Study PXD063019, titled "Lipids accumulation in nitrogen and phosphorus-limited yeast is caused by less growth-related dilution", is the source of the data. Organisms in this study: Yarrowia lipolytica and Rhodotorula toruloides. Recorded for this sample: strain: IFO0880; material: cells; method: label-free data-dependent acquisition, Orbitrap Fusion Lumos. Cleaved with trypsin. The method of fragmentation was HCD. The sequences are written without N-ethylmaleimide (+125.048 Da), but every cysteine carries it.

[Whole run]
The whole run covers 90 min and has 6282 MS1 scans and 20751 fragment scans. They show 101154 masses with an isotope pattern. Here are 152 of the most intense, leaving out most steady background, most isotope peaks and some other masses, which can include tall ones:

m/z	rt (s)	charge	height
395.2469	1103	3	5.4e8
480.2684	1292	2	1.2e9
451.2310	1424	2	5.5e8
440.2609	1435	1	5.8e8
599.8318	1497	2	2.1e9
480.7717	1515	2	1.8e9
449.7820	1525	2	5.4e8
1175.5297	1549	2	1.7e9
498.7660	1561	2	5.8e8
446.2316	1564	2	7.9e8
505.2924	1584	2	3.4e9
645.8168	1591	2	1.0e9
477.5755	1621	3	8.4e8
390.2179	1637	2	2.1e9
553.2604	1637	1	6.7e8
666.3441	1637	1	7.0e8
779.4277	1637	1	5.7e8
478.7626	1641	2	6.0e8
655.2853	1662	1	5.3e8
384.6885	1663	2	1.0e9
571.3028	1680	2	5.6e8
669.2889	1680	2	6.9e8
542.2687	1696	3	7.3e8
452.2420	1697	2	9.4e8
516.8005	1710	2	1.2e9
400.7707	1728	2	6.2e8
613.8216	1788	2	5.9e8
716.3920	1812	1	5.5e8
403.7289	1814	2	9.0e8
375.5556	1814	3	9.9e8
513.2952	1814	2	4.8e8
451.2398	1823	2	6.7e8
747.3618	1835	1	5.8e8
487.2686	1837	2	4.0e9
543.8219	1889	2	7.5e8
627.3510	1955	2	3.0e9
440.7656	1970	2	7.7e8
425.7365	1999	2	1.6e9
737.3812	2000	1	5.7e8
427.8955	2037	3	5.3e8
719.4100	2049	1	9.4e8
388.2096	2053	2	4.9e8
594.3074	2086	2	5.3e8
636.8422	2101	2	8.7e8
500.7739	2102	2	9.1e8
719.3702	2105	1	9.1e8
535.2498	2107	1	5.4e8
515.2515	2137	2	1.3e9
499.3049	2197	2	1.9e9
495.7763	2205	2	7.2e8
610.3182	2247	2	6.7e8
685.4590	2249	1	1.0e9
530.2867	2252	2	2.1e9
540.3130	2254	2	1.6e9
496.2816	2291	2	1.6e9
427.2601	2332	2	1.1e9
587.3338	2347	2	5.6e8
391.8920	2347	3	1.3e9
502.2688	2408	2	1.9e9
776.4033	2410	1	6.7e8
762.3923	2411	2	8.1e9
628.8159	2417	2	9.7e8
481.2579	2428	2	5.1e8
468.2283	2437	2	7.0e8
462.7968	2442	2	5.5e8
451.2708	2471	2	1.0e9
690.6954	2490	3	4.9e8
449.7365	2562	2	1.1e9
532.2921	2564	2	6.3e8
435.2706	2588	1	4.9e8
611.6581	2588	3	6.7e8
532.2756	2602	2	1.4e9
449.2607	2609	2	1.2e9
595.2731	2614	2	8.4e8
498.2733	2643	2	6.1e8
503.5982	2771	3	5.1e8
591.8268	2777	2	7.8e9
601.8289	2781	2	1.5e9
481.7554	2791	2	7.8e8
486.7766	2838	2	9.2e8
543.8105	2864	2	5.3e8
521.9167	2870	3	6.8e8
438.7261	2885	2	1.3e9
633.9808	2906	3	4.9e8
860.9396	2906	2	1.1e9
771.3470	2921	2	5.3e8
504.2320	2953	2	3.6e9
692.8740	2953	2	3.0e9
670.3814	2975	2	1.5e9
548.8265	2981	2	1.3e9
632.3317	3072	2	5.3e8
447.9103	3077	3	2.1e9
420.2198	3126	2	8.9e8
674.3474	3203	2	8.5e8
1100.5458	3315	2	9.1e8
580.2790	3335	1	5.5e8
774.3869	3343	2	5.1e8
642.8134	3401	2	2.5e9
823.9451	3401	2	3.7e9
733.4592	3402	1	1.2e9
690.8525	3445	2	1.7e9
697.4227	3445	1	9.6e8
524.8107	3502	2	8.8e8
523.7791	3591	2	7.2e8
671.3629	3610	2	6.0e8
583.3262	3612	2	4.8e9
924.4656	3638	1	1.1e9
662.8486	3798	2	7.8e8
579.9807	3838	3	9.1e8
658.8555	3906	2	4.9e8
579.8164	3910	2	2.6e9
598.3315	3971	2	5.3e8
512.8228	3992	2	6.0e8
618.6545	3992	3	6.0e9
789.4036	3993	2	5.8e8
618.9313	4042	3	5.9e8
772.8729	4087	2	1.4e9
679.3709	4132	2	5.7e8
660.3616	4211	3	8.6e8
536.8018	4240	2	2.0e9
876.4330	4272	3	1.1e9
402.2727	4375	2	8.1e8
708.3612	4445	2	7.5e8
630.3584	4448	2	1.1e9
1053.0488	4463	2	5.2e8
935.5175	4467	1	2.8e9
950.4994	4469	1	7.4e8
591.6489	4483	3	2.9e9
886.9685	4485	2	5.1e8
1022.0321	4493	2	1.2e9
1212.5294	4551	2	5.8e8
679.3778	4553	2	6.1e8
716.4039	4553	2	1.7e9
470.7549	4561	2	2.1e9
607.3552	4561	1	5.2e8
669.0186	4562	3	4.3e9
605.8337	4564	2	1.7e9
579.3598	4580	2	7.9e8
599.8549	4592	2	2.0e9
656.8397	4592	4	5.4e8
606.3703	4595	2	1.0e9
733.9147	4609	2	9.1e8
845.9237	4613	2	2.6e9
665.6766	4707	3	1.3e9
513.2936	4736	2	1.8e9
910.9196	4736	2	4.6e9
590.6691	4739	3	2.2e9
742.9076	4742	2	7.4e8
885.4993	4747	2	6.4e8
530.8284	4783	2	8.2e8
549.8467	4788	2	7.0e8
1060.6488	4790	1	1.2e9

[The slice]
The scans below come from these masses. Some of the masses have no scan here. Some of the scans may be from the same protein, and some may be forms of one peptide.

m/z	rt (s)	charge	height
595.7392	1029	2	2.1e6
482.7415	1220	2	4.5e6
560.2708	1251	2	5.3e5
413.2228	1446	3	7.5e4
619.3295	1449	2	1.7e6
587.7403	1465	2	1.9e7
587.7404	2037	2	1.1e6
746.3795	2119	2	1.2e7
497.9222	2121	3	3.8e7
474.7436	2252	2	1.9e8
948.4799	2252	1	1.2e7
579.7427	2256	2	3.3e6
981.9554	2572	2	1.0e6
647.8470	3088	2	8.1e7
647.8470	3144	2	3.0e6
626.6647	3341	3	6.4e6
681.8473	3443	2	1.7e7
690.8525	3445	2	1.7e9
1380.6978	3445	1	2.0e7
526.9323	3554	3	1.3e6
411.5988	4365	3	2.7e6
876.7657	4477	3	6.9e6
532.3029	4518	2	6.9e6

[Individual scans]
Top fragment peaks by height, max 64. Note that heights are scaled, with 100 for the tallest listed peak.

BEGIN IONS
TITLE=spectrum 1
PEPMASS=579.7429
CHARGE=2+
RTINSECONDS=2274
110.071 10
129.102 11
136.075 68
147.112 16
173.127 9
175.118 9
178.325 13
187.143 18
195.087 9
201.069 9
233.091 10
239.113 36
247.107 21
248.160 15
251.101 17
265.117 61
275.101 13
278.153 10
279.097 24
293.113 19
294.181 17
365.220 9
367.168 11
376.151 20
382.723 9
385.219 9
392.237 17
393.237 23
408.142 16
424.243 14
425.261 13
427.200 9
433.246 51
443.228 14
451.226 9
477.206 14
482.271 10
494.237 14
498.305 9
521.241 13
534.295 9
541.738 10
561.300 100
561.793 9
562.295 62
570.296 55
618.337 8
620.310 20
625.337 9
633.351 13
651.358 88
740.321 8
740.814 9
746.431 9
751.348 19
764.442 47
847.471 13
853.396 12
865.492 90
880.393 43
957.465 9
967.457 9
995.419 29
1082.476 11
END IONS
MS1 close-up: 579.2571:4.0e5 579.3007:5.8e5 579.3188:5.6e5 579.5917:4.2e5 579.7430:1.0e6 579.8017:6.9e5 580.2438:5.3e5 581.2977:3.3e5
Match: YDEMVNEMK [0.99]
Source protein: RHTO0S04e00562g1_1 (RHTO0S_04e00562g, A0A061AWI4)
What each peak is: 129.102 y1-18, 136.075 Y immonium, 147.112 y1, 251.101 a2, 278.153 y2, 279.097 b2, 367.168 y6-18(2+), 408.142 b3, 521.241 y4, 620.310 y5, 751.348 y6, 880.393 y7, 995.419 y8

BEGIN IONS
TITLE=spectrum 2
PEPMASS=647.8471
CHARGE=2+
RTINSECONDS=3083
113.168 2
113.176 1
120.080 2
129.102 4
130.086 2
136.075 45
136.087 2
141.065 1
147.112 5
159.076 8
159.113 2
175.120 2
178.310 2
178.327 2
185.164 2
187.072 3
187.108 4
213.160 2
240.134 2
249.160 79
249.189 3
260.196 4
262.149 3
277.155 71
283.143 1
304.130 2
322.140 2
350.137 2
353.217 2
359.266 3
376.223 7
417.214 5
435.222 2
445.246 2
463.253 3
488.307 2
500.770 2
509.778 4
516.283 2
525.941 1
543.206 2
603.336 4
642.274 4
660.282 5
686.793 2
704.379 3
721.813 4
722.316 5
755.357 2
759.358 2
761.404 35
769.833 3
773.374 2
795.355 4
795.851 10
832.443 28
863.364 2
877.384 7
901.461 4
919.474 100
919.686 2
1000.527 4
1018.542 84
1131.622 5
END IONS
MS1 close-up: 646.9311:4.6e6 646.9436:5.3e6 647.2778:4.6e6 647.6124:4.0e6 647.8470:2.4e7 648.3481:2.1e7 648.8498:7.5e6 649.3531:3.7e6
Match: YLVSAGTDEVIK [0.99]
Source protein: FGENESH: predicted gene_2.592 protein (FGENESH: predicted gene_2.592, A0A0K3CA84)
What each peak is: 129.102 y1-18, 130.086 y1-17, 136.075 Y immonium, 141.065 internal SA-18, 147.112 y1, 159.076 internal SA, 159.113 internal VS-28, 185.164 internal LV-28, 187.108 internal VS, 213.160 internal LV, 249.160 a2, 260.196 y2, 277.155 b2, 359.266 y3, 376.223 b3, 445.246 b4-18, 463.253 b4, 488.307 y4, 500.770 y10-18(2+), 509.778 y10(2+), 516.283 b5-18, 603.336 y5, 704.379 y6, 761.404 y7, 832.443 y8, 901.461 y9-18, 919.474 y9, 1000.527 y10-18, 1018.542 y10, 1131.622 y11

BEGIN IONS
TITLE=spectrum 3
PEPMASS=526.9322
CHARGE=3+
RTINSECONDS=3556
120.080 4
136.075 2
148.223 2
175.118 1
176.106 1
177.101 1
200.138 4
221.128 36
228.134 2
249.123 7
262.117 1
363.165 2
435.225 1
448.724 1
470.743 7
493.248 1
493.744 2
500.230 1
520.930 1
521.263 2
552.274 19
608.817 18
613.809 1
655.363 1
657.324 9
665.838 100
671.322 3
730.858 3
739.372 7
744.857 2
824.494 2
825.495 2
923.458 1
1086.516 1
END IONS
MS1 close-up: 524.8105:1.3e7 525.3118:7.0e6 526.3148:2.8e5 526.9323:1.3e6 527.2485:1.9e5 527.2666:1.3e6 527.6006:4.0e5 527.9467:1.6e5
Match: TFNLYANVRPCR [0.99]
Source protein: Isocitrate dehydrogenase [NAD] subunit 2, mitochondrial (RHTO0S_02e01750g, A0A061AFQ9)
What each peak is: 120.080 F immonium, 136.075 Y immonium, 175.118 y1, 200.138 internal NL-28, 221.128 a2, 228.134 internal NL, 249.123 b2, 262.117 internal FN, 363.165 b3, 435.225 y6(2+), 470.743 y7(2+), 493.248 y11(3+), 500.230 y3, 520.930 precursor-18(3+), 521.263 precursor-17(3+), 552.274 y8(2+), 608.817 y9(2+), 657.324 y10-17(2+), 665.838 y10(2+), 730.858 y11-17(2+), 739.372 y11(2+), 923.458 b8, 1086.516 y8-17

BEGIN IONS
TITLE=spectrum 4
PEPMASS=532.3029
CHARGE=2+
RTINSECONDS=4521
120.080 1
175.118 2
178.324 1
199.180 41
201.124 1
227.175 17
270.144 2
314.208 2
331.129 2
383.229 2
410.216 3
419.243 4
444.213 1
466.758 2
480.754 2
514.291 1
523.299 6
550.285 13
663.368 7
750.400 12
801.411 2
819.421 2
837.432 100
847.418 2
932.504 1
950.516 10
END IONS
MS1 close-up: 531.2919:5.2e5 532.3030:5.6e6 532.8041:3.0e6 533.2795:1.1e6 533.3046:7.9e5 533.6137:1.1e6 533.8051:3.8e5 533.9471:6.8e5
Match: LLSSLMMLR [0.99]
Source protein: Isocitrate dehydrogenase [NAD] subunit 2, mitochondrial (RHTO0S_02e01750g, A0A061AFQ9)
What each peak is: 175.118 y1, 199.180 a2, 201.124 internal LS, 227.175 b2, 314.208 b3, 383.229 b4-18, 410.216 y7-18(2+), 419.243 y3, 466.758 y8-18(2+), 523.299 precursor-18(2+), 550.285 y4, 663.368 y5, 750.400 y6, 819.421 y7-18, 837.432 y7, 932.504 y8-18, 950.516 y8

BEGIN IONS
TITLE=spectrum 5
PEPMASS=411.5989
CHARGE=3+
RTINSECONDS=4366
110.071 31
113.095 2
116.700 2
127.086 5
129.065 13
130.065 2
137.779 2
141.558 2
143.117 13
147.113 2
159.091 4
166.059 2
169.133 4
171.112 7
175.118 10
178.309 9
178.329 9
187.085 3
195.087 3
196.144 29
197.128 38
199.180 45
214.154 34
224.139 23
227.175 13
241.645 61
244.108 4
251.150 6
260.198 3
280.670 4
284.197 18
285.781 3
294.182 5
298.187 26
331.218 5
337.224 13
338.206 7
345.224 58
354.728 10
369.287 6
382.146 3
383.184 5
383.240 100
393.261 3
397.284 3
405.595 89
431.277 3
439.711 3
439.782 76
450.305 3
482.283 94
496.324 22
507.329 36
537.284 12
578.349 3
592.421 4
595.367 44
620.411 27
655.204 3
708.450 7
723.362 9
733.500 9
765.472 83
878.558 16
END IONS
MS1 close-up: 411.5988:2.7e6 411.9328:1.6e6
Match: QIIIGLLHGLR [0.99]
Source protein: BY PROTMAP: gi|472587370|gb|EMS24869.1| actin-interacting protein 3 [Rhodosporidium toruloides NP11] gi|647401299|emb|CDR47439.1| RHTO0S14e03708g1_1 [Rhodosporidium toruloides] (FGENESH: predicted gene_2.652, A0A0K3CAE6)
What each peak is: 110.071 H immonium, 143.117 internal IG-28, 171.112 internal IG, 175.118 y1, 195.087 internal HG, 199.180 internal II-28, 214.154 a2, 224.139 b2-18, 227.175 internal II, 241.645 y4(2+), 251.150 internal LH, 284.197 internal IIG, 298.187 y5(2+), 331.218 y9(3+), 337.224 b3-18, 338.206 b3-17, 345.224 y3, 354.728 y6(2+), 383.240 y7(2+), 405.595 precursor-18(3+), 439.782 y8(2+), 450.305 b4-18, 482.283 y4, 496.324 y9(2+), 507.329 b5-18, 595.367 y5, 620.411 b6-18, 708.450 y6, 733.500 b7-18, 765.472 y7, 878.558 y8

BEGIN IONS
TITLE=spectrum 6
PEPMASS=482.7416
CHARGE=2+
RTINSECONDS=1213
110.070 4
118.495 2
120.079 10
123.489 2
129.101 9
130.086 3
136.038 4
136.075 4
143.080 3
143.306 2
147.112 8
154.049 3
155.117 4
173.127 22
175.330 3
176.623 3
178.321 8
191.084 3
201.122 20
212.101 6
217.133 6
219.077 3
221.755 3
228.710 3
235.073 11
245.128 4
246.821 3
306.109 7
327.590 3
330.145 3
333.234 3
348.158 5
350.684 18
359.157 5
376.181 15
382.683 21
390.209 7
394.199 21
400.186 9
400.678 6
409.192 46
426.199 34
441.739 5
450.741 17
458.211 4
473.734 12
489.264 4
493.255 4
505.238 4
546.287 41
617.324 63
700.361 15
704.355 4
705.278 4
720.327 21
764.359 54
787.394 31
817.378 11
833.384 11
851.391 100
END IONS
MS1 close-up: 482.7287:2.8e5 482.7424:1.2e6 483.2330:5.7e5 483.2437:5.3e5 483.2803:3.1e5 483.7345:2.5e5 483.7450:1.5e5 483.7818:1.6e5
Match: ISM[+15.9949]AGINDK [0.99]
Source protein: Aspartate aminotransferase (FGENESH: predicted gene_1.503, A0A0K3C7K8)
What each peak is: 129.101 y1-18, 130.086 y1-17, 147.112 y1, 173.127 a2, 191.084 internal M[+15.9949]A-28, 201.122 b2, 219.077 internal M[+15.9949]A, 235.073 internal SM[+15.9949], 306.109 internal SM[+15.9949]A, 330.145 b3-18, 348.158 b3, 350.684 y7-64(2+), 359.157 y3-17, 376.181 y3, 382.683 y7(2+), 394.199 y8-64(2+), 426.199 y8(2+), 450.741 precursor-64(2+), 458.211 b5-18, 473.734 precursor-18(2+), 489.264 y4, 546.287 y5, 617.324 y6, 700.361 y7-64, 764.359 y7, 787.394 y8-64, 833.384 y8-18, 851.391 y8

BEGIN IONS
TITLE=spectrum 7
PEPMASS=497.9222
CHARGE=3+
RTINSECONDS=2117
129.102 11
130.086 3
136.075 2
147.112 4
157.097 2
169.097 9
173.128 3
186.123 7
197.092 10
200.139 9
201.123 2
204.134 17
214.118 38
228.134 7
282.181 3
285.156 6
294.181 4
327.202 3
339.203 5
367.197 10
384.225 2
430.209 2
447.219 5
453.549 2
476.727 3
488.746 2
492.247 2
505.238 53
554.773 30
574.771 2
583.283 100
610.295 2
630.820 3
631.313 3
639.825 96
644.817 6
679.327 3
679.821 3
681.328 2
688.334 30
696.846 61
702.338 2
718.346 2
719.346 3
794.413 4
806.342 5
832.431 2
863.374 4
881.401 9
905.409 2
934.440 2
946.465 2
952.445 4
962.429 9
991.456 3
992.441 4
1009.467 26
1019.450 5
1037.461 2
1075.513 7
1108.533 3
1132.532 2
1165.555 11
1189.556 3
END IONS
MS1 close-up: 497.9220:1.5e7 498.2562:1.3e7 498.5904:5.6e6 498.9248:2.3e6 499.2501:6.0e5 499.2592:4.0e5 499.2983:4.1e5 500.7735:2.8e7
Match: VNLGVGAYRDNEGK [0.99]
Source protein: Aspartate aminotransferase (FGENESH: predicted gene_1.503, A0A0K3C7K8)
What each peak is: 129.102 y1-18, 130.086 y1-17, 136.075 Y immonium, 147.112 y1, 157.097 internal GV, 186.123 a2, 197.092 b2-17, 200.139 internal NL-28, 204.134 y2, 214.118 b2, 228.134 internal NL, 285.156 internal NLG, 327.202 b3, 367.197 b4-17, 384.225 b4, 447.219 y4, 476.727 y8(2+), 492.247 precursor-17(3+), 505.238 y9(2+), 554.773 y10(2+), 574.771 y11-17(2+), 583.283 y11(2+), 630.820 y12-18(2+), 631.313 y12-17(2+), 639.825 y12(2+), 644.817 b12(2+), 688.334 y13-17(2+), 696.846 y13(2+), 718.346 y6, 934.440 y8-18, 952.445 y8, 991.456 y9-18, 992.441 y9-17, 1009.467 y9, 1108.533 y10, 1165.555 y11

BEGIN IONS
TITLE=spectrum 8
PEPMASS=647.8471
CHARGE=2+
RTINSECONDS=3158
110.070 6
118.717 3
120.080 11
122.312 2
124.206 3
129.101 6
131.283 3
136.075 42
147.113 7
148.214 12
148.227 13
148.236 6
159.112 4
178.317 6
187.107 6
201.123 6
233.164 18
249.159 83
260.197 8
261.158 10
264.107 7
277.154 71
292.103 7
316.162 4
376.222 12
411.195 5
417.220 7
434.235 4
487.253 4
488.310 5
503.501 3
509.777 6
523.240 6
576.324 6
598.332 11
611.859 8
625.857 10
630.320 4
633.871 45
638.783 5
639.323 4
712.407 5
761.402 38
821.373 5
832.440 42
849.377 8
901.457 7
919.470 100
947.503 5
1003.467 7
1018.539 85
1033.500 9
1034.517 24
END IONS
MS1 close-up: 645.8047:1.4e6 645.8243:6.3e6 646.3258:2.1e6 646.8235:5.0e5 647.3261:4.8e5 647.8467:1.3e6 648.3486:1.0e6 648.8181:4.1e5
The same precursor as scan 2. Shared peaks include scan 2's y1, y2, y4, y7, y8, y9, y10 and y10(2+).
Match: YLVSAGTDEVIK [0.99]
Source protein: FGENESH: predicted gene_2.592 protein (FGENESH: predicted gene_2.592, A0A0K3CA84)
What each peak is: 129.101 y1-18, 136.075 Y immonium, 147.113 y1, 159.112 internal VS-28, 187.107 internal VS, 249.159 a2, 260.197 y2, 277.154 b2, 376.222 b3, 488.310 y4, 509.777 y10(2+), 761.402 y7, 832.440 y8, 901.457 y9-18, 919.470 y9, 1018.539 y10

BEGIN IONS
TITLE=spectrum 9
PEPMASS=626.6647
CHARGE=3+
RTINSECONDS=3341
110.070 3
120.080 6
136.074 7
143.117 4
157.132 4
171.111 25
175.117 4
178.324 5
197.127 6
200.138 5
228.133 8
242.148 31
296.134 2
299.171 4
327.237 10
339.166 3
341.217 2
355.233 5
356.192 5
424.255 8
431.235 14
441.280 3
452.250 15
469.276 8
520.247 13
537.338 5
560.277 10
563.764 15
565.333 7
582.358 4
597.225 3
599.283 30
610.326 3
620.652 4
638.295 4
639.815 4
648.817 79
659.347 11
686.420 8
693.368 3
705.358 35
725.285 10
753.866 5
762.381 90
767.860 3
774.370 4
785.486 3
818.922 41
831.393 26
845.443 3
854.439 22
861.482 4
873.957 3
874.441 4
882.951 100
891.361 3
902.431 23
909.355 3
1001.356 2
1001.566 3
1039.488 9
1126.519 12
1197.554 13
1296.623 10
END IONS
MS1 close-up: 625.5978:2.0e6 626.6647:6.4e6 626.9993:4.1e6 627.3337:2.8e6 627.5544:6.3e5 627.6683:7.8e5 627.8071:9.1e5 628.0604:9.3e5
Match: IGALNIVASHAGDVEGGAAR [0.99]
Source protein: Aspartate aminotransferase (FGENESH: predicted gene_1.503, A0A0K3C7K8)
What each peak is: 110.070 H immonium, 143.117 a2, 171.111 b2, 175.117 y1, 200.138 internal LN-28, 228.133 internal LN, 242.148 b3, 296.134 internal ASH, 299.171 internal ALN, 327.237 a4, 341.217 internal LNI, 355.233 b4, 356.192 internal GALN, 431.235 y5, 441.280 a5, 452.250 b5-17, 469.276 b5, 520.247 y11(2+), 560.277 y6, 563.764 y12(2+), 565.333 b6-17, 582.358 b6, 599.283 y13(2+), 610.326 b13(2+), 639.815 y14-18(2+), 648.817 y14(2+), 659.347 y7, 705.358 y15(2+), 753.866 y16-17(2+), 762.381 y16(2+), 774.370 y8, 818.922 y17(2+), 831.393 y9, 854.439 y18(2+), 874.441 y19-17(2+), 882.951 y19(2+), 902.431 y10, 1039.488 y11, 1126.519 y12, 1197.554 y13, 1296.623 y14

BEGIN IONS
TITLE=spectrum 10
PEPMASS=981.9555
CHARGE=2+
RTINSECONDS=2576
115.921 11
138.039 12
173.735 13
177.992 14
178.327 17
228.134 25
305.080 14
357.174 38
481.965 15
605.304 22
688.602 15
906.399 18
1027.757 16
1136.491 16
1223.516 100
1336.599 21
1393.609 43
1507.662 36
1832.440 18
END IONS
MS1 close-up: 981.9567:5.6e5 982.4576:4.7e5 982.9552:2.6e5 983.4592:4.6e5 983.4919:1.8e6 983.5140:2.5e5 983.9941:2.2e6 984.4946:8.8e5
Match: LNEVNGISTEEGDAGMQAK [0.99]
Source protein: BY PROTMAP: gi|472587370|gb|EMS24869.1| actin-interacting protein 3 [Rhodosporidium toruloides NP11] gi|647401299|emb|CDR47439.1| RHTO0S14e03708g1_1 [Rhodosporidium toruloides] (FGENESH: predicted gene_2.652, A0A0K3CAE6)
What each peak is: 228.134 b2, 357.174 b3, 605.304 y6, 906.399 y9, 1136.491 y11, 1223.516 y12, 1336.599 y13, 1393.609 y14, 1507.662 y15

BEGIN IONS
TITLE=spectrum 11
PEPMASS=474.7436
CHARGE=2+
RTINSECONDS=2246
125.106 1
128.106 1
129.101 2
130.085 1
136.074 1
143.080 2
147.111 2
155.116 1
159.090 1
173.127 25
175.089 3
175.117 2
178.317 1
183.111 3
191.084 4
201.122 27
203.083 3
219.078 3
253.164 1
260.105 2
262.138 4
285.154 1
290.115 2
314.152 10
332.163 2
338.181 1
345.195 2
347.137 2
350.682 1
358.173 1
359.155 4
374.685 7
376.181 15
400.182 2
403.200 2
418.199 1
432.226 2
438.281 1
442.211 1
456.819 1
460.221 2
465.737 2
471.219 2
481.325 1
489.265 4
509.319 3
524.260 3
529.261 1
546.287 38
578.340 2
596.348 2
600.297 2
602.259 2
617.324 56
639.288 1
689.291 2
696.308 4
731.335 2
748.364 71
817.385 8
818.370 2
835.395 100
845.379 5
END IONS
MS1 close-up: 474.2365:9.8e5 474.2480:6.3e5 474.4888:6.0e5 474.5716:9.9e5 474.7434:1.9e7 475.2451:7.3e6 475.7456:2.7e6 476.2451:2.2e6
Compared with scan 6, the neutral mass is about 16.00 Da lighter. Shared peaks include that scan's b2, y1, y3, y4, y5 and y6. Moved by the same mass, divided by the ion's charge: that scan's b3 to 332.163, y7 to 748.364, y7(2+) to 374.685, y8 to 835.395, y8(2+) to 418.199.
Match: ISMAGINDK [0.99]
Source protein: Aspartate aminotransferase (FGENESH: predicted gene_1.503, A0A0K3C7K8)
What each peak is: 129.101 y1-18, 130.085 y1-17, 147.111 y1, 173.127 a2, 175.089 internal MA-28, 183.111 b2-18, 191.084 internal SM-28, 201.122 b2, 203.083 internal MA, 219.078 internal SM, 260.105 internal MAG, 262.138 y2, 285.154 internal GIN, 290.115 internal SMA, 314.152 b3-18, 332.163 b3, 347.137 internal SMAG, 358.173 y3-18, 359.155 y3-17, 374.685 y7(2+), 376.181 y3, 400.182 internal GIND, 403.200 b4, 418.199 y8(2+), 432.226 a5, 442.211 b5-18, 460.221 b5, 465.737 precursor-18(2+), 489.265 y4, 529.261 y5-17, 546.287 y5, 600.297 y6-17, 617.324 y6, 731.335 y7-17, 748.364 y7, 817.385 y8-18, 818.370 y8-17, 835.395 y8

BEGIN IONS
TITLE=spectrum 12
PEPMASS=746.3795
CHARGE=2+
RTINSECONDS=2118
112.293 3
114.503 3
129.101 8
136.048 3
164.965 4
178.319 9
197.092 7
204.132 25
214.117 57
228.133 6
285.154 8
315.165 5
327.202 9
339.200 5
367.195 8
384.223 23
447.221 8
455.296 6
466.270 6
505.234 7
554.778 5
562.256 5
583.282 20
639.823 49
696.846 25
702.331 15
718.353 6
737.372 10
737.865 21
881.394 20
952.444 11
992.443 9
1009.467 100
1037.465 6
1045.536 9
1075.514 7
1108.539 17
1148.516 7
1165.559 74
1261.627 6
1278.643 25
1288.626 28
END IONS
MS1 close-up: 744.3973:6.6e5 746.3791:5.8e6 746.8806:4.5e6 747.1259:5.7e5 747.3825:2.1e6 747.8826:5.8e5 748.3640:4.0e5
The same neutral mass as scan 7, at another charge and at about the same time. Recurring here: scan 7's y9, y9(2+), y10, y10(2+), y11, y11(2+), y12(2+) and y13(2+).
Match: VNLGVGAYRDNEGK [0.99]
Source protein: Aspartate aminotransferase (FGENESH: predicted gene_1.503, A0A0K3C7K8)
What each peak is: 129.101 y1-18, 197.092 b2-17, 204.132 y2, 214.117 b2, 228.133 internal NL, 285.154 internal NLG, 315.165 y3-18, 327.202 b3, 367.195 b4-17, 384.223 b4, 447.221 y4, 466.270 b5-17, 505.234 y9(2+), 554.778 y10(2+), 583.282 y11(2+), 639.823 y12(2+), 696.846 y13(2+), 718.353 y6, 737.372 precursor-18(2+), 737.865 precursor-17(2+), 952.444 y8, 992.443 y9-17, 1009.467 y9, 1045.536 b10, 1108.539 y10, 1148.516 y11-17, 1165.559 y11, 1261.627 y12-17, 1278.643 y12, 1288.626 b12

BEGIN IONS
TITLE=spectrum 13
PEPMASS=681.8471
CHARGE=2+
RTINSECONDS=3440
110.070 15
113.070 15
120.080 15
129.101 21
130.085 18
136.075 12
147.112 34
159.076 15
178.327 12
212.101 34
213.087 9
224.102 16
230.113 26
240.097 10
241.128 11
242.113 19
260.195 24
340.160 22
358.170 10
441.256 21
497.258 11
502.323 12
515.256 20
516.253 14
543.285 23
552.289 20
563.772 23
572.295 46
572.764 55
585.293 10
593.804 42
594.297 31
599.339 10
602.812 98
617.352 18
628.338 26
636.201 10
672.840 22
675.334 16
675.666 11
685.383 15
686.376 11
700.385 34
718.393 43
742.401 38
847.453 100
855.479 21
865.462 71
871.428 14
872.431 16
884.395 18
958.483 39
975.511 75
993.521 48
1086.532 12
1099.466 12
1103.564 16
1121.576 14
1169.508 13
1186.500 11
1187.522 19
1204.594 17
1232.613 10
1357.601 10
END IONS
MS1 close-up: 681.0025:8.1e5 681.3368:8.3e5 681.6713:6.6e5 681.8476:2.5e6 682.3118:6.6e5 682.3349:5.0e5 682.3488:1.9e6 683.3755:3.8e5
Match: AST[-18.0106]QQFTDEILK [0.65]; else ASTQQFT[-18.0106]DEILK [0.15]; else none of these [0.20]
Source protein: Isocitrate dehydrogenase [NAD] subunit 2, mitochondrial (RHTO0S_02e01750g, A0A061AFQ9), if the peptide is right
What each peak is for the first candidate: 120.080 F immonium, 129.101 y1-18, 130.085 y1-17, 147.112 y1, 159.076 b2, 212.101 internal T[-18.0106]Q, 224.102 b3-18, 242.113 b3, 260.195 y2, 340.160 internal T[-18.0106]QQ, 497.258 y8(2+), 502.323 y4, 552.289 y9-18(2+), 593.804 y10-18(2+), 594.297 y10-17(2+), 599.339 y5-18, 602.812 y10(2+), 617.352 y5, 672.840 precursor-18(2+), 700.385 y6-18, 718.393 y6, 847.453 y7-18, 865.462 y7, 975.511 y8-18, 993.521 y8, 1103.564 y9-18, 1121.576 y9

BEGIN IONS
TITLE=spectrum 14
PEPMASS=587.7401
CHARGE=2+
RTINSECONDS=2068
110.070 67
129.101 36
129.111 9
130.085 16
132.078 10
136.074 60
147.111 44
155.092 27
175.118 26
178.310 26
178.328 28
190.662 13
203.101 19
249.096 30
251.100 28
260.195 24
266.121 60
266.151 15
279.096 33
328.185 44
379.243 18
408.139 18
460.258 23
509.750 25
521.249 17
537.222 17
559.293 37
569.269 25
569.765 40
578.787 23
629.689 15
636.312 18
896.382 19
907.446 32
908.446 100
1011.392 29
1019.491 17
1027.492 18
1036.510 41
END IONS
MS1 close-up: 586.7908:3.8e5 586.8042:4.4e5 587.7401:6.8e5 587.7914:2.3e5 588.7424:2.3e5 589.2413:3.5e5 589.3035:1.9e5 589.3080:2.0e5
Against scan 1, the neutral mass is about 15.99 Da heavier. The peaks in common include that scan's b2, b3 and y1. Shifted by that mass: scan 1's y5 to 636.312, y7 to 896.382, y8 to 1011.392.
Match: YDEMVNEM[+15.9949]K [0.80]; else YDEM[+15.9949]VNEMK [0.20]
Source protein: RHTO0S04e00562g1_1 (RHTO0S_04e00562g, A0A061AWI4)
What each peak is for the first candidate: 129.101 y1-18, 130.085 y1-17, 136.074 Y immonium, 147.111 y1, 251.100 a2, 279.096 b2, 408.139 b3, 636.312 y5, 896.382 y7, 1011.392 y8

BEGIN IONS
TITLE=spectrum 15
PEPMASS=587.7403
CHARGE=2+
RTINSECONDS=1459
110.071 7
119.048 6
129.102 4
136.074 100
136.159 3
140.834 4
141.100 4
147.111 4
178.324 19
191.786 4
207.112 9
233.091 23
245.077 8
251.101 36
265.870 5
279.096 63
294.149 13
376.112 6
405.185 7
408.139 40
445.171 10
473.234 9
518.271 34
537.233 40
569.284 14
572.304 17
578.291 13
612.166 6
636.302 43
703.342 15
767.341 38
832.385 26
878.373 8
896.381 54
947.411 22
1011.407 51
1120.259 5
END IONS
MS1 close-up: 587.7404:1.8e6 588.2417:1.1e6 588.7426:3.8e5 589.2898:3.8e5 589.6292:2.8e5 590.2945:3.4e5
Against scan 1, this peptide measures about 15.99 Da heavier. Shared peaks include scan 1's b2, b3 and y1. Moved by the same mass: scan 1's y2 to 294.149, y4 to 537.233, y5 to 636.302, y6 to 767.341, y7 to 896.381.
Match: YDEMVNEM[+15.9949]K [0.99]
Source protein: RHTO0S04e00562g1_1 (RHTO0S_04e00562g, A0A061AWI4)
What each peak is: 129.102 y1-18, 136.074 Y immonium, 147.111 y1, 245.077 internal DE, 251.101 a2, 279.096 b2, 294.149 y2, 405.185 y3-18, 408.139 b3, 473.234 y4-64, 537.233 y4, 572.304 y5-64, 636.302 y5, 703.342 y6-64, 767.341 y6, 832.385 y7-64, 878.373 y7-18, 896.381 y7, 947.411 y8-64, 1011.407 y8

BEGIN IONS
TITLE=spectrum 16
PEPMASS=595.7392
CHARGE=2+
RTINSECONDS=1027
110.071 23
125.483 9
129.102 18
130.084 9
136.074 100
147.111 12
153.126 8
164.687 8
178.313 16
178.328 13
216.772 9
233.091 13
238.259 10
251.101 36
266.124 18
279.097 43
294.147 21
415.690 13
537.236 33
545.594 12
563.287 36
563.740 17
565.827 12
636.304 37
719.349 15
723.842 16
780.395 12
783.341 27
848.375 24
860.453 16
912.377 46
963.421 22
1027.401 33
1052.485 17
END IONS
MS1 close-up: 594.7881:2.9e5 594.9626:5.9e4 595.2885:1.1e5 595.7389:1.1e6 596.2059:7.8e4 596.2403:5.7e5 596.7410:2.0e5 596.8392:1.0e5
Compared with scan 15, this peptide measures about 16.00 Da heavier. Recurring here: scan 15's b2, y1, y2, y4 and y5. Moved by the same mass: that scan's y6 to 783.341, y7 to 912.377, y8 to 1027.401.
Match: YDEM[+15.9949]VNEM[+15.9949]K [0.99]
Source protein: RHTO0S04e00562g1_1 (RHTO0S_04e00562g, A0A061AWI4)
What each peak is: 129.102 y1-18, 130.084 y1-17, 136.074 Y immonium, 147.111 y1, 251.101 a2, 279.097 b2, 294.147 y2, 537.236 y4, 563.740 precursor-64(2+), 636.304 y5, 783.341 y6, 848.375 y7-64, 912.377 y7, 1027.401 y8

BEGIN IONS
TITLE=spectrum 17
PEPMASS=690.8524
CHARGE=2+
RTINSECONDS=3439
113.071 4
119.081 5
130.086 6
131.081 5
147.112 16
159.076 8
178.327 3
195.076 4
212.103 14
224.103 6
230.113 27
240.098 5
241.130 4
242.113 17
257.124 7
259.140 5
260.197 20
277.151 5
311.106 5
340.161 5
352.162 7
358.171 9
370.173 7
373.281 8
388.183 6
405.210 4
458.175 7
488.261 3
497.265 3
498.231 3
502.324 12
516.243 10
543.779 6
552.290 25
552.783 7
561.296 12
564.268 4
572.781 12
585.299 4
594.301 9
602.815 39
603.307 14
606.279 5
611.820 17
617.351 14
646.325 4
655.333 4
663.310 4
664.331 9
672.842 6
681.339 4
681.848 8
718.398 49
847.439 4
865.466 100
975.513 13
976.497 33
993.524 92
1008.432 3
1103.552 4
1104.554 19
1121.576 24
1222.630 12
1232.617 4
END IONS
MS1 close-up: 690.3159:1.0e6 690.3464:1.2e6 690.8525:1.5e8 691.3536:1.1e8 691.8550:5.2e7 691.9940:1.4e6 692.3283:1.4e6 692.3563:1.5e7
Match: ASTQQFTDEILK [0.99]
Source protein: Isocitrate dehydrogenase [NAD] subunit 2, mitochondrial (RHTO0S_02e01750g, A0A061AFQ9)
What each peak is: 130.086 y1-17, 131.081 a2, 147.112 y1, 159.076 b2, 212.103 internal TQ-18, 230.113 internal TQ, 242.113 b3-18, 257.124 internal QQ, 260.197 y2, 340.161 internal TQQ-18, 358.171 internal TQQ, 370.173 b4-18, 373.281 y3, 388.183 b4, 488.261 y8-18(2+), 497.265 y8(2+), 498.231 b5-18, 502.324 y4, 516.243 b5, 552.290 y9-18(2+), 552.783 y9-17(2+), 561.296 y9(2+), 602.815 y10-18(2+), 603.307 y10-17(2+), 611.820 y10(2+), 617.351 y5, 646.325 y11-18(2+), 655.333 y11(2+), 663.310 b6, 681.848 precursor-18(2+), 718.398 y6, 865.466 y7, 975.513 y8-18, 976.497 y8-17, 993.524 y8, 1008.432 b9, 1104.554 y9-17, 1121.576 y9, 1222.630 y10

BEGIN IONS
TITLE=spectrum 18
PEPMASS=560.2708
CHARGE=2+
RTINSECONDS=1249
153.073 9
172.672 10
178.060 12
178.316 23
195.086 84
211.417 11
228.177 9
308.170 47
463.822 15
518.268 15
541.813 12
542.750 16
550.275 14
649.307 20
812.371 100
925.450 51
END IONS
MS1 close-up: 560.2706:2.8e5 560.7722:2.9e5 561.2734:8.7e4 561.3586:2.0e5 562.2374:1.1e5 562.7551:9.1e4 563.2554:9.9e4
Match: GHIYMTANGR [0.90]
Source protein: Aspartate aminotransferase (FGENESH: predicted gene_1.503, A0A0K3C7K8)
What each peak is: 195.086 b2, 308.170 b3, 518.268 y5, 649.307 y6, 812.371 y7, 925.450 y8

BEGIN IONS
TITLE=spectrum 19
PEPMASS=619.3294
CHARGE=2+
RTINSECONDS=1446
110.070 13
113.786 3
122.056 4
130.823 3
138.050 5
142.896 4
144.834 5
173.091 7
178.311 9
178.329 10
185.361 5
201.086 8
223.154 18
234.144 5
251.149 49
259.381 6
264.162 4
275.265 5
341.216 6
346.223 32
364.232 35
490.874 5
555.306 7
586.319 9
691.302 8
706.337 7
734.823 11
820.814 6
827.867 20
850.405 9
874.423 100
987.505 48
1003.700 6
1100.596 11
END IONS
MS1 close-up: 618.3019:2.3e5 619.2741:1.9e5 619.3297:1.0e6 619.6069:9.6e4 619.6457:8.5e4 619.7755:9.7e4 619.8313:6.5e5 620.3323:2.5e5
Match: HLIPAAQSGESK [0.90]
Source protein: RHTO0S04e00562g1_1 (RHTO0S_04e00562g, A0A061AWI4)
What each peak is: 110.070 H immonium, 223.154 a2, 234.144 y2, 251.149 b2, 346.223 b3-18, 364.232 b3, 706.337 y7, 874.423 y9, 987.505 y10, 1100.596 y11

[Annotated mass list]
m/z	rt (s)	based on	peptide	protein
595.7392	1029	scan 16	YDEM[+15.9949]VNEM[+15.9949]K	RHTO0S04e00562g1_1 (A0A061AWI4)
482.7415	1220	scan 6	ISM[+15.9949]AGINDK	Aspartate aminotransferase (A0A0K3C7K8)
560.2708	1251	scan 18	GHIYMTANGR	Aspartate aminotransferase (A0A0K3C7K8)
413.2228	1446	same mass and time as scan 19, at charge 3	HLIPAAQSGESK	RHTO0S04e00562g1_1 (A0A061AWI4)
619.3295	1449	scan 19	HLIPAAQSGESK	RHTO0S04e00562g1_1 (A0A061AWI4)
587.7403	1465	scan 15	YDEMVNEM[+15.9949]K	RHTO0S04e00562g1_1 (A0A061AWI4)
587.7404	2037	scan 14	YDEMVNEM[+15.9949]K (site uncertain)	RHTO0S04e00562g1_1 (A0A061AWI4)
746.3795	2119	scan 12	VNLGVGAYRDNEGK	Aspartate aminotransferase (A0A0K3C7K8)
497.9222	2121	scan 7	VNLGVGAYRDNEGK	Aspartate aminotransferase (A0A0K3C7K8)
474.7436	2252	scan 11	ISMAGINDK	Aspartate aminotransferase (A0A0K3C7K8)
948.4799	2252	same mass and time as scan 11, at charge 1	ISMAGINDK	Aspartate aminotransferase (A0A0K3C7K8)
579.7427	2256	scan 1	YDEMVNEMK	RHTO0S04e00562g1_1 (A0A061AWI4)
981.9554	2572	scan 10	LNEVNGISTEEGDAGMQAK	BY PROTMAP: gi|472587370|gb|EMS24869.1| actin-interacting protein 3 [Rhodosporidium toruloides NP11] gi|647401299|emb|CDR47439.1| RHTO0S14e03708g1_1 [Rhodosporidium toruloides] (A0A0K3CAE6)
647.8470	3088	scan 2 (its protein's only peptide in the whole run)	YLVSAGTDEVIK	FGENESH: predicted gene_2.592 protein (A0A0K3CA84) (rests on one peptide)
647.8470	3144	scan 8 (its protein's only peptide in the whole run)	YLVSAGTDEVIK	FGENESH: predicted gene_2.592 protein (A0A0K3CA84) (rests on one peptide)
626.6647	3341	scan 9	IGALNIVASHAGDVEGGAAR	Aspartate aminotransferase (A0A0K3C7K8)
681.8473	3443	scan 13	AST[-18.0106]QQFTDEILK (uncertain)	Isocitrate dehydrogenase [NAD] subunit 2, mitochondrial (A0A061AFQ9), if the peptide is right
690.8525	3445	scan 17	ASTQQFTDEILK	Isocitrate dehydrogenase [NAD] subunit 2, mitochondrial (A0A061AFQ9)
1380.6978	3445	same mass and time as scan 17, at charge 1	ASTQQFTDEILK	Isocitrate dehydrogenase [NAD] subunit 2, mitochondrial (A0A061AFQ9)
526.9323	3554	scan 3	TFNLYANVRPCR	Isocitrate dehydrogenase [NAD] subunit 2, mitochondrial (A0A061AFQ9)
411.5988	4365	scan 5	QIIIGLLHGLR	BY PROTMAP: gi|472587370|gb|EMS24869.1| actin-interacting protein 3 [Rhodosporidium toruloides NP11] gi|647401299|emb|CDR47439.1| RHTO0S14e03708g1_1 [Rhodosporidium toruloides] (A0A0K3CAE6)
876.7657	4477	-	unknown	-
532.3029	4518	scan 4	LLSSLMMLR	Isocitrate dehydrogenase [NAD] subunit 2, mitochondrial (A0A061AFQ9)

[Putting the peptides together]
- Scans 1, 14, 15, 16 and 19: 2 peptides of RHTO0S04e00562g1_1 (RHTO0S_04e00562g, A0A061AWI4). These scans cover residues 25-33 and 112-123 of its 266 residues.
- Scans 3, 4 and 17: 3 peptides of Isocitrate dehydrogenase [NAD] subunit 2, mitochondrial (RHTO0S_02e01750g, A0A061AFQ9). These scans cover residues 126-137, 318-326 and 358-369 of its 371 residues. Scan 13 may belong here too.
- Scans 5 and 10: 2 peptides of BY PROTMAP: gi|472587370|gb|EMS24869.1| actin-interacting protein 3 [Rhodosporidium toruloides NP11] gi|647401299|emb|CDR47439.1| RHTO0S14e03708g1_1 [Rhodosporidium toruloides] (FGENESH: predicted gene_2.652, A0A0K3CAE6). These scans cover residues 129-139 and 734-752 of its 1061 residues.
- Scans 6, 7, 9, 11, 12 and 18: 4 peptides of Aspartate aminotransferase (FGENESH: predicted gene_1.503, A0A0K3C7K8). These scans cover residues 61-74, 297-316 and 416-434 of its 451 residues.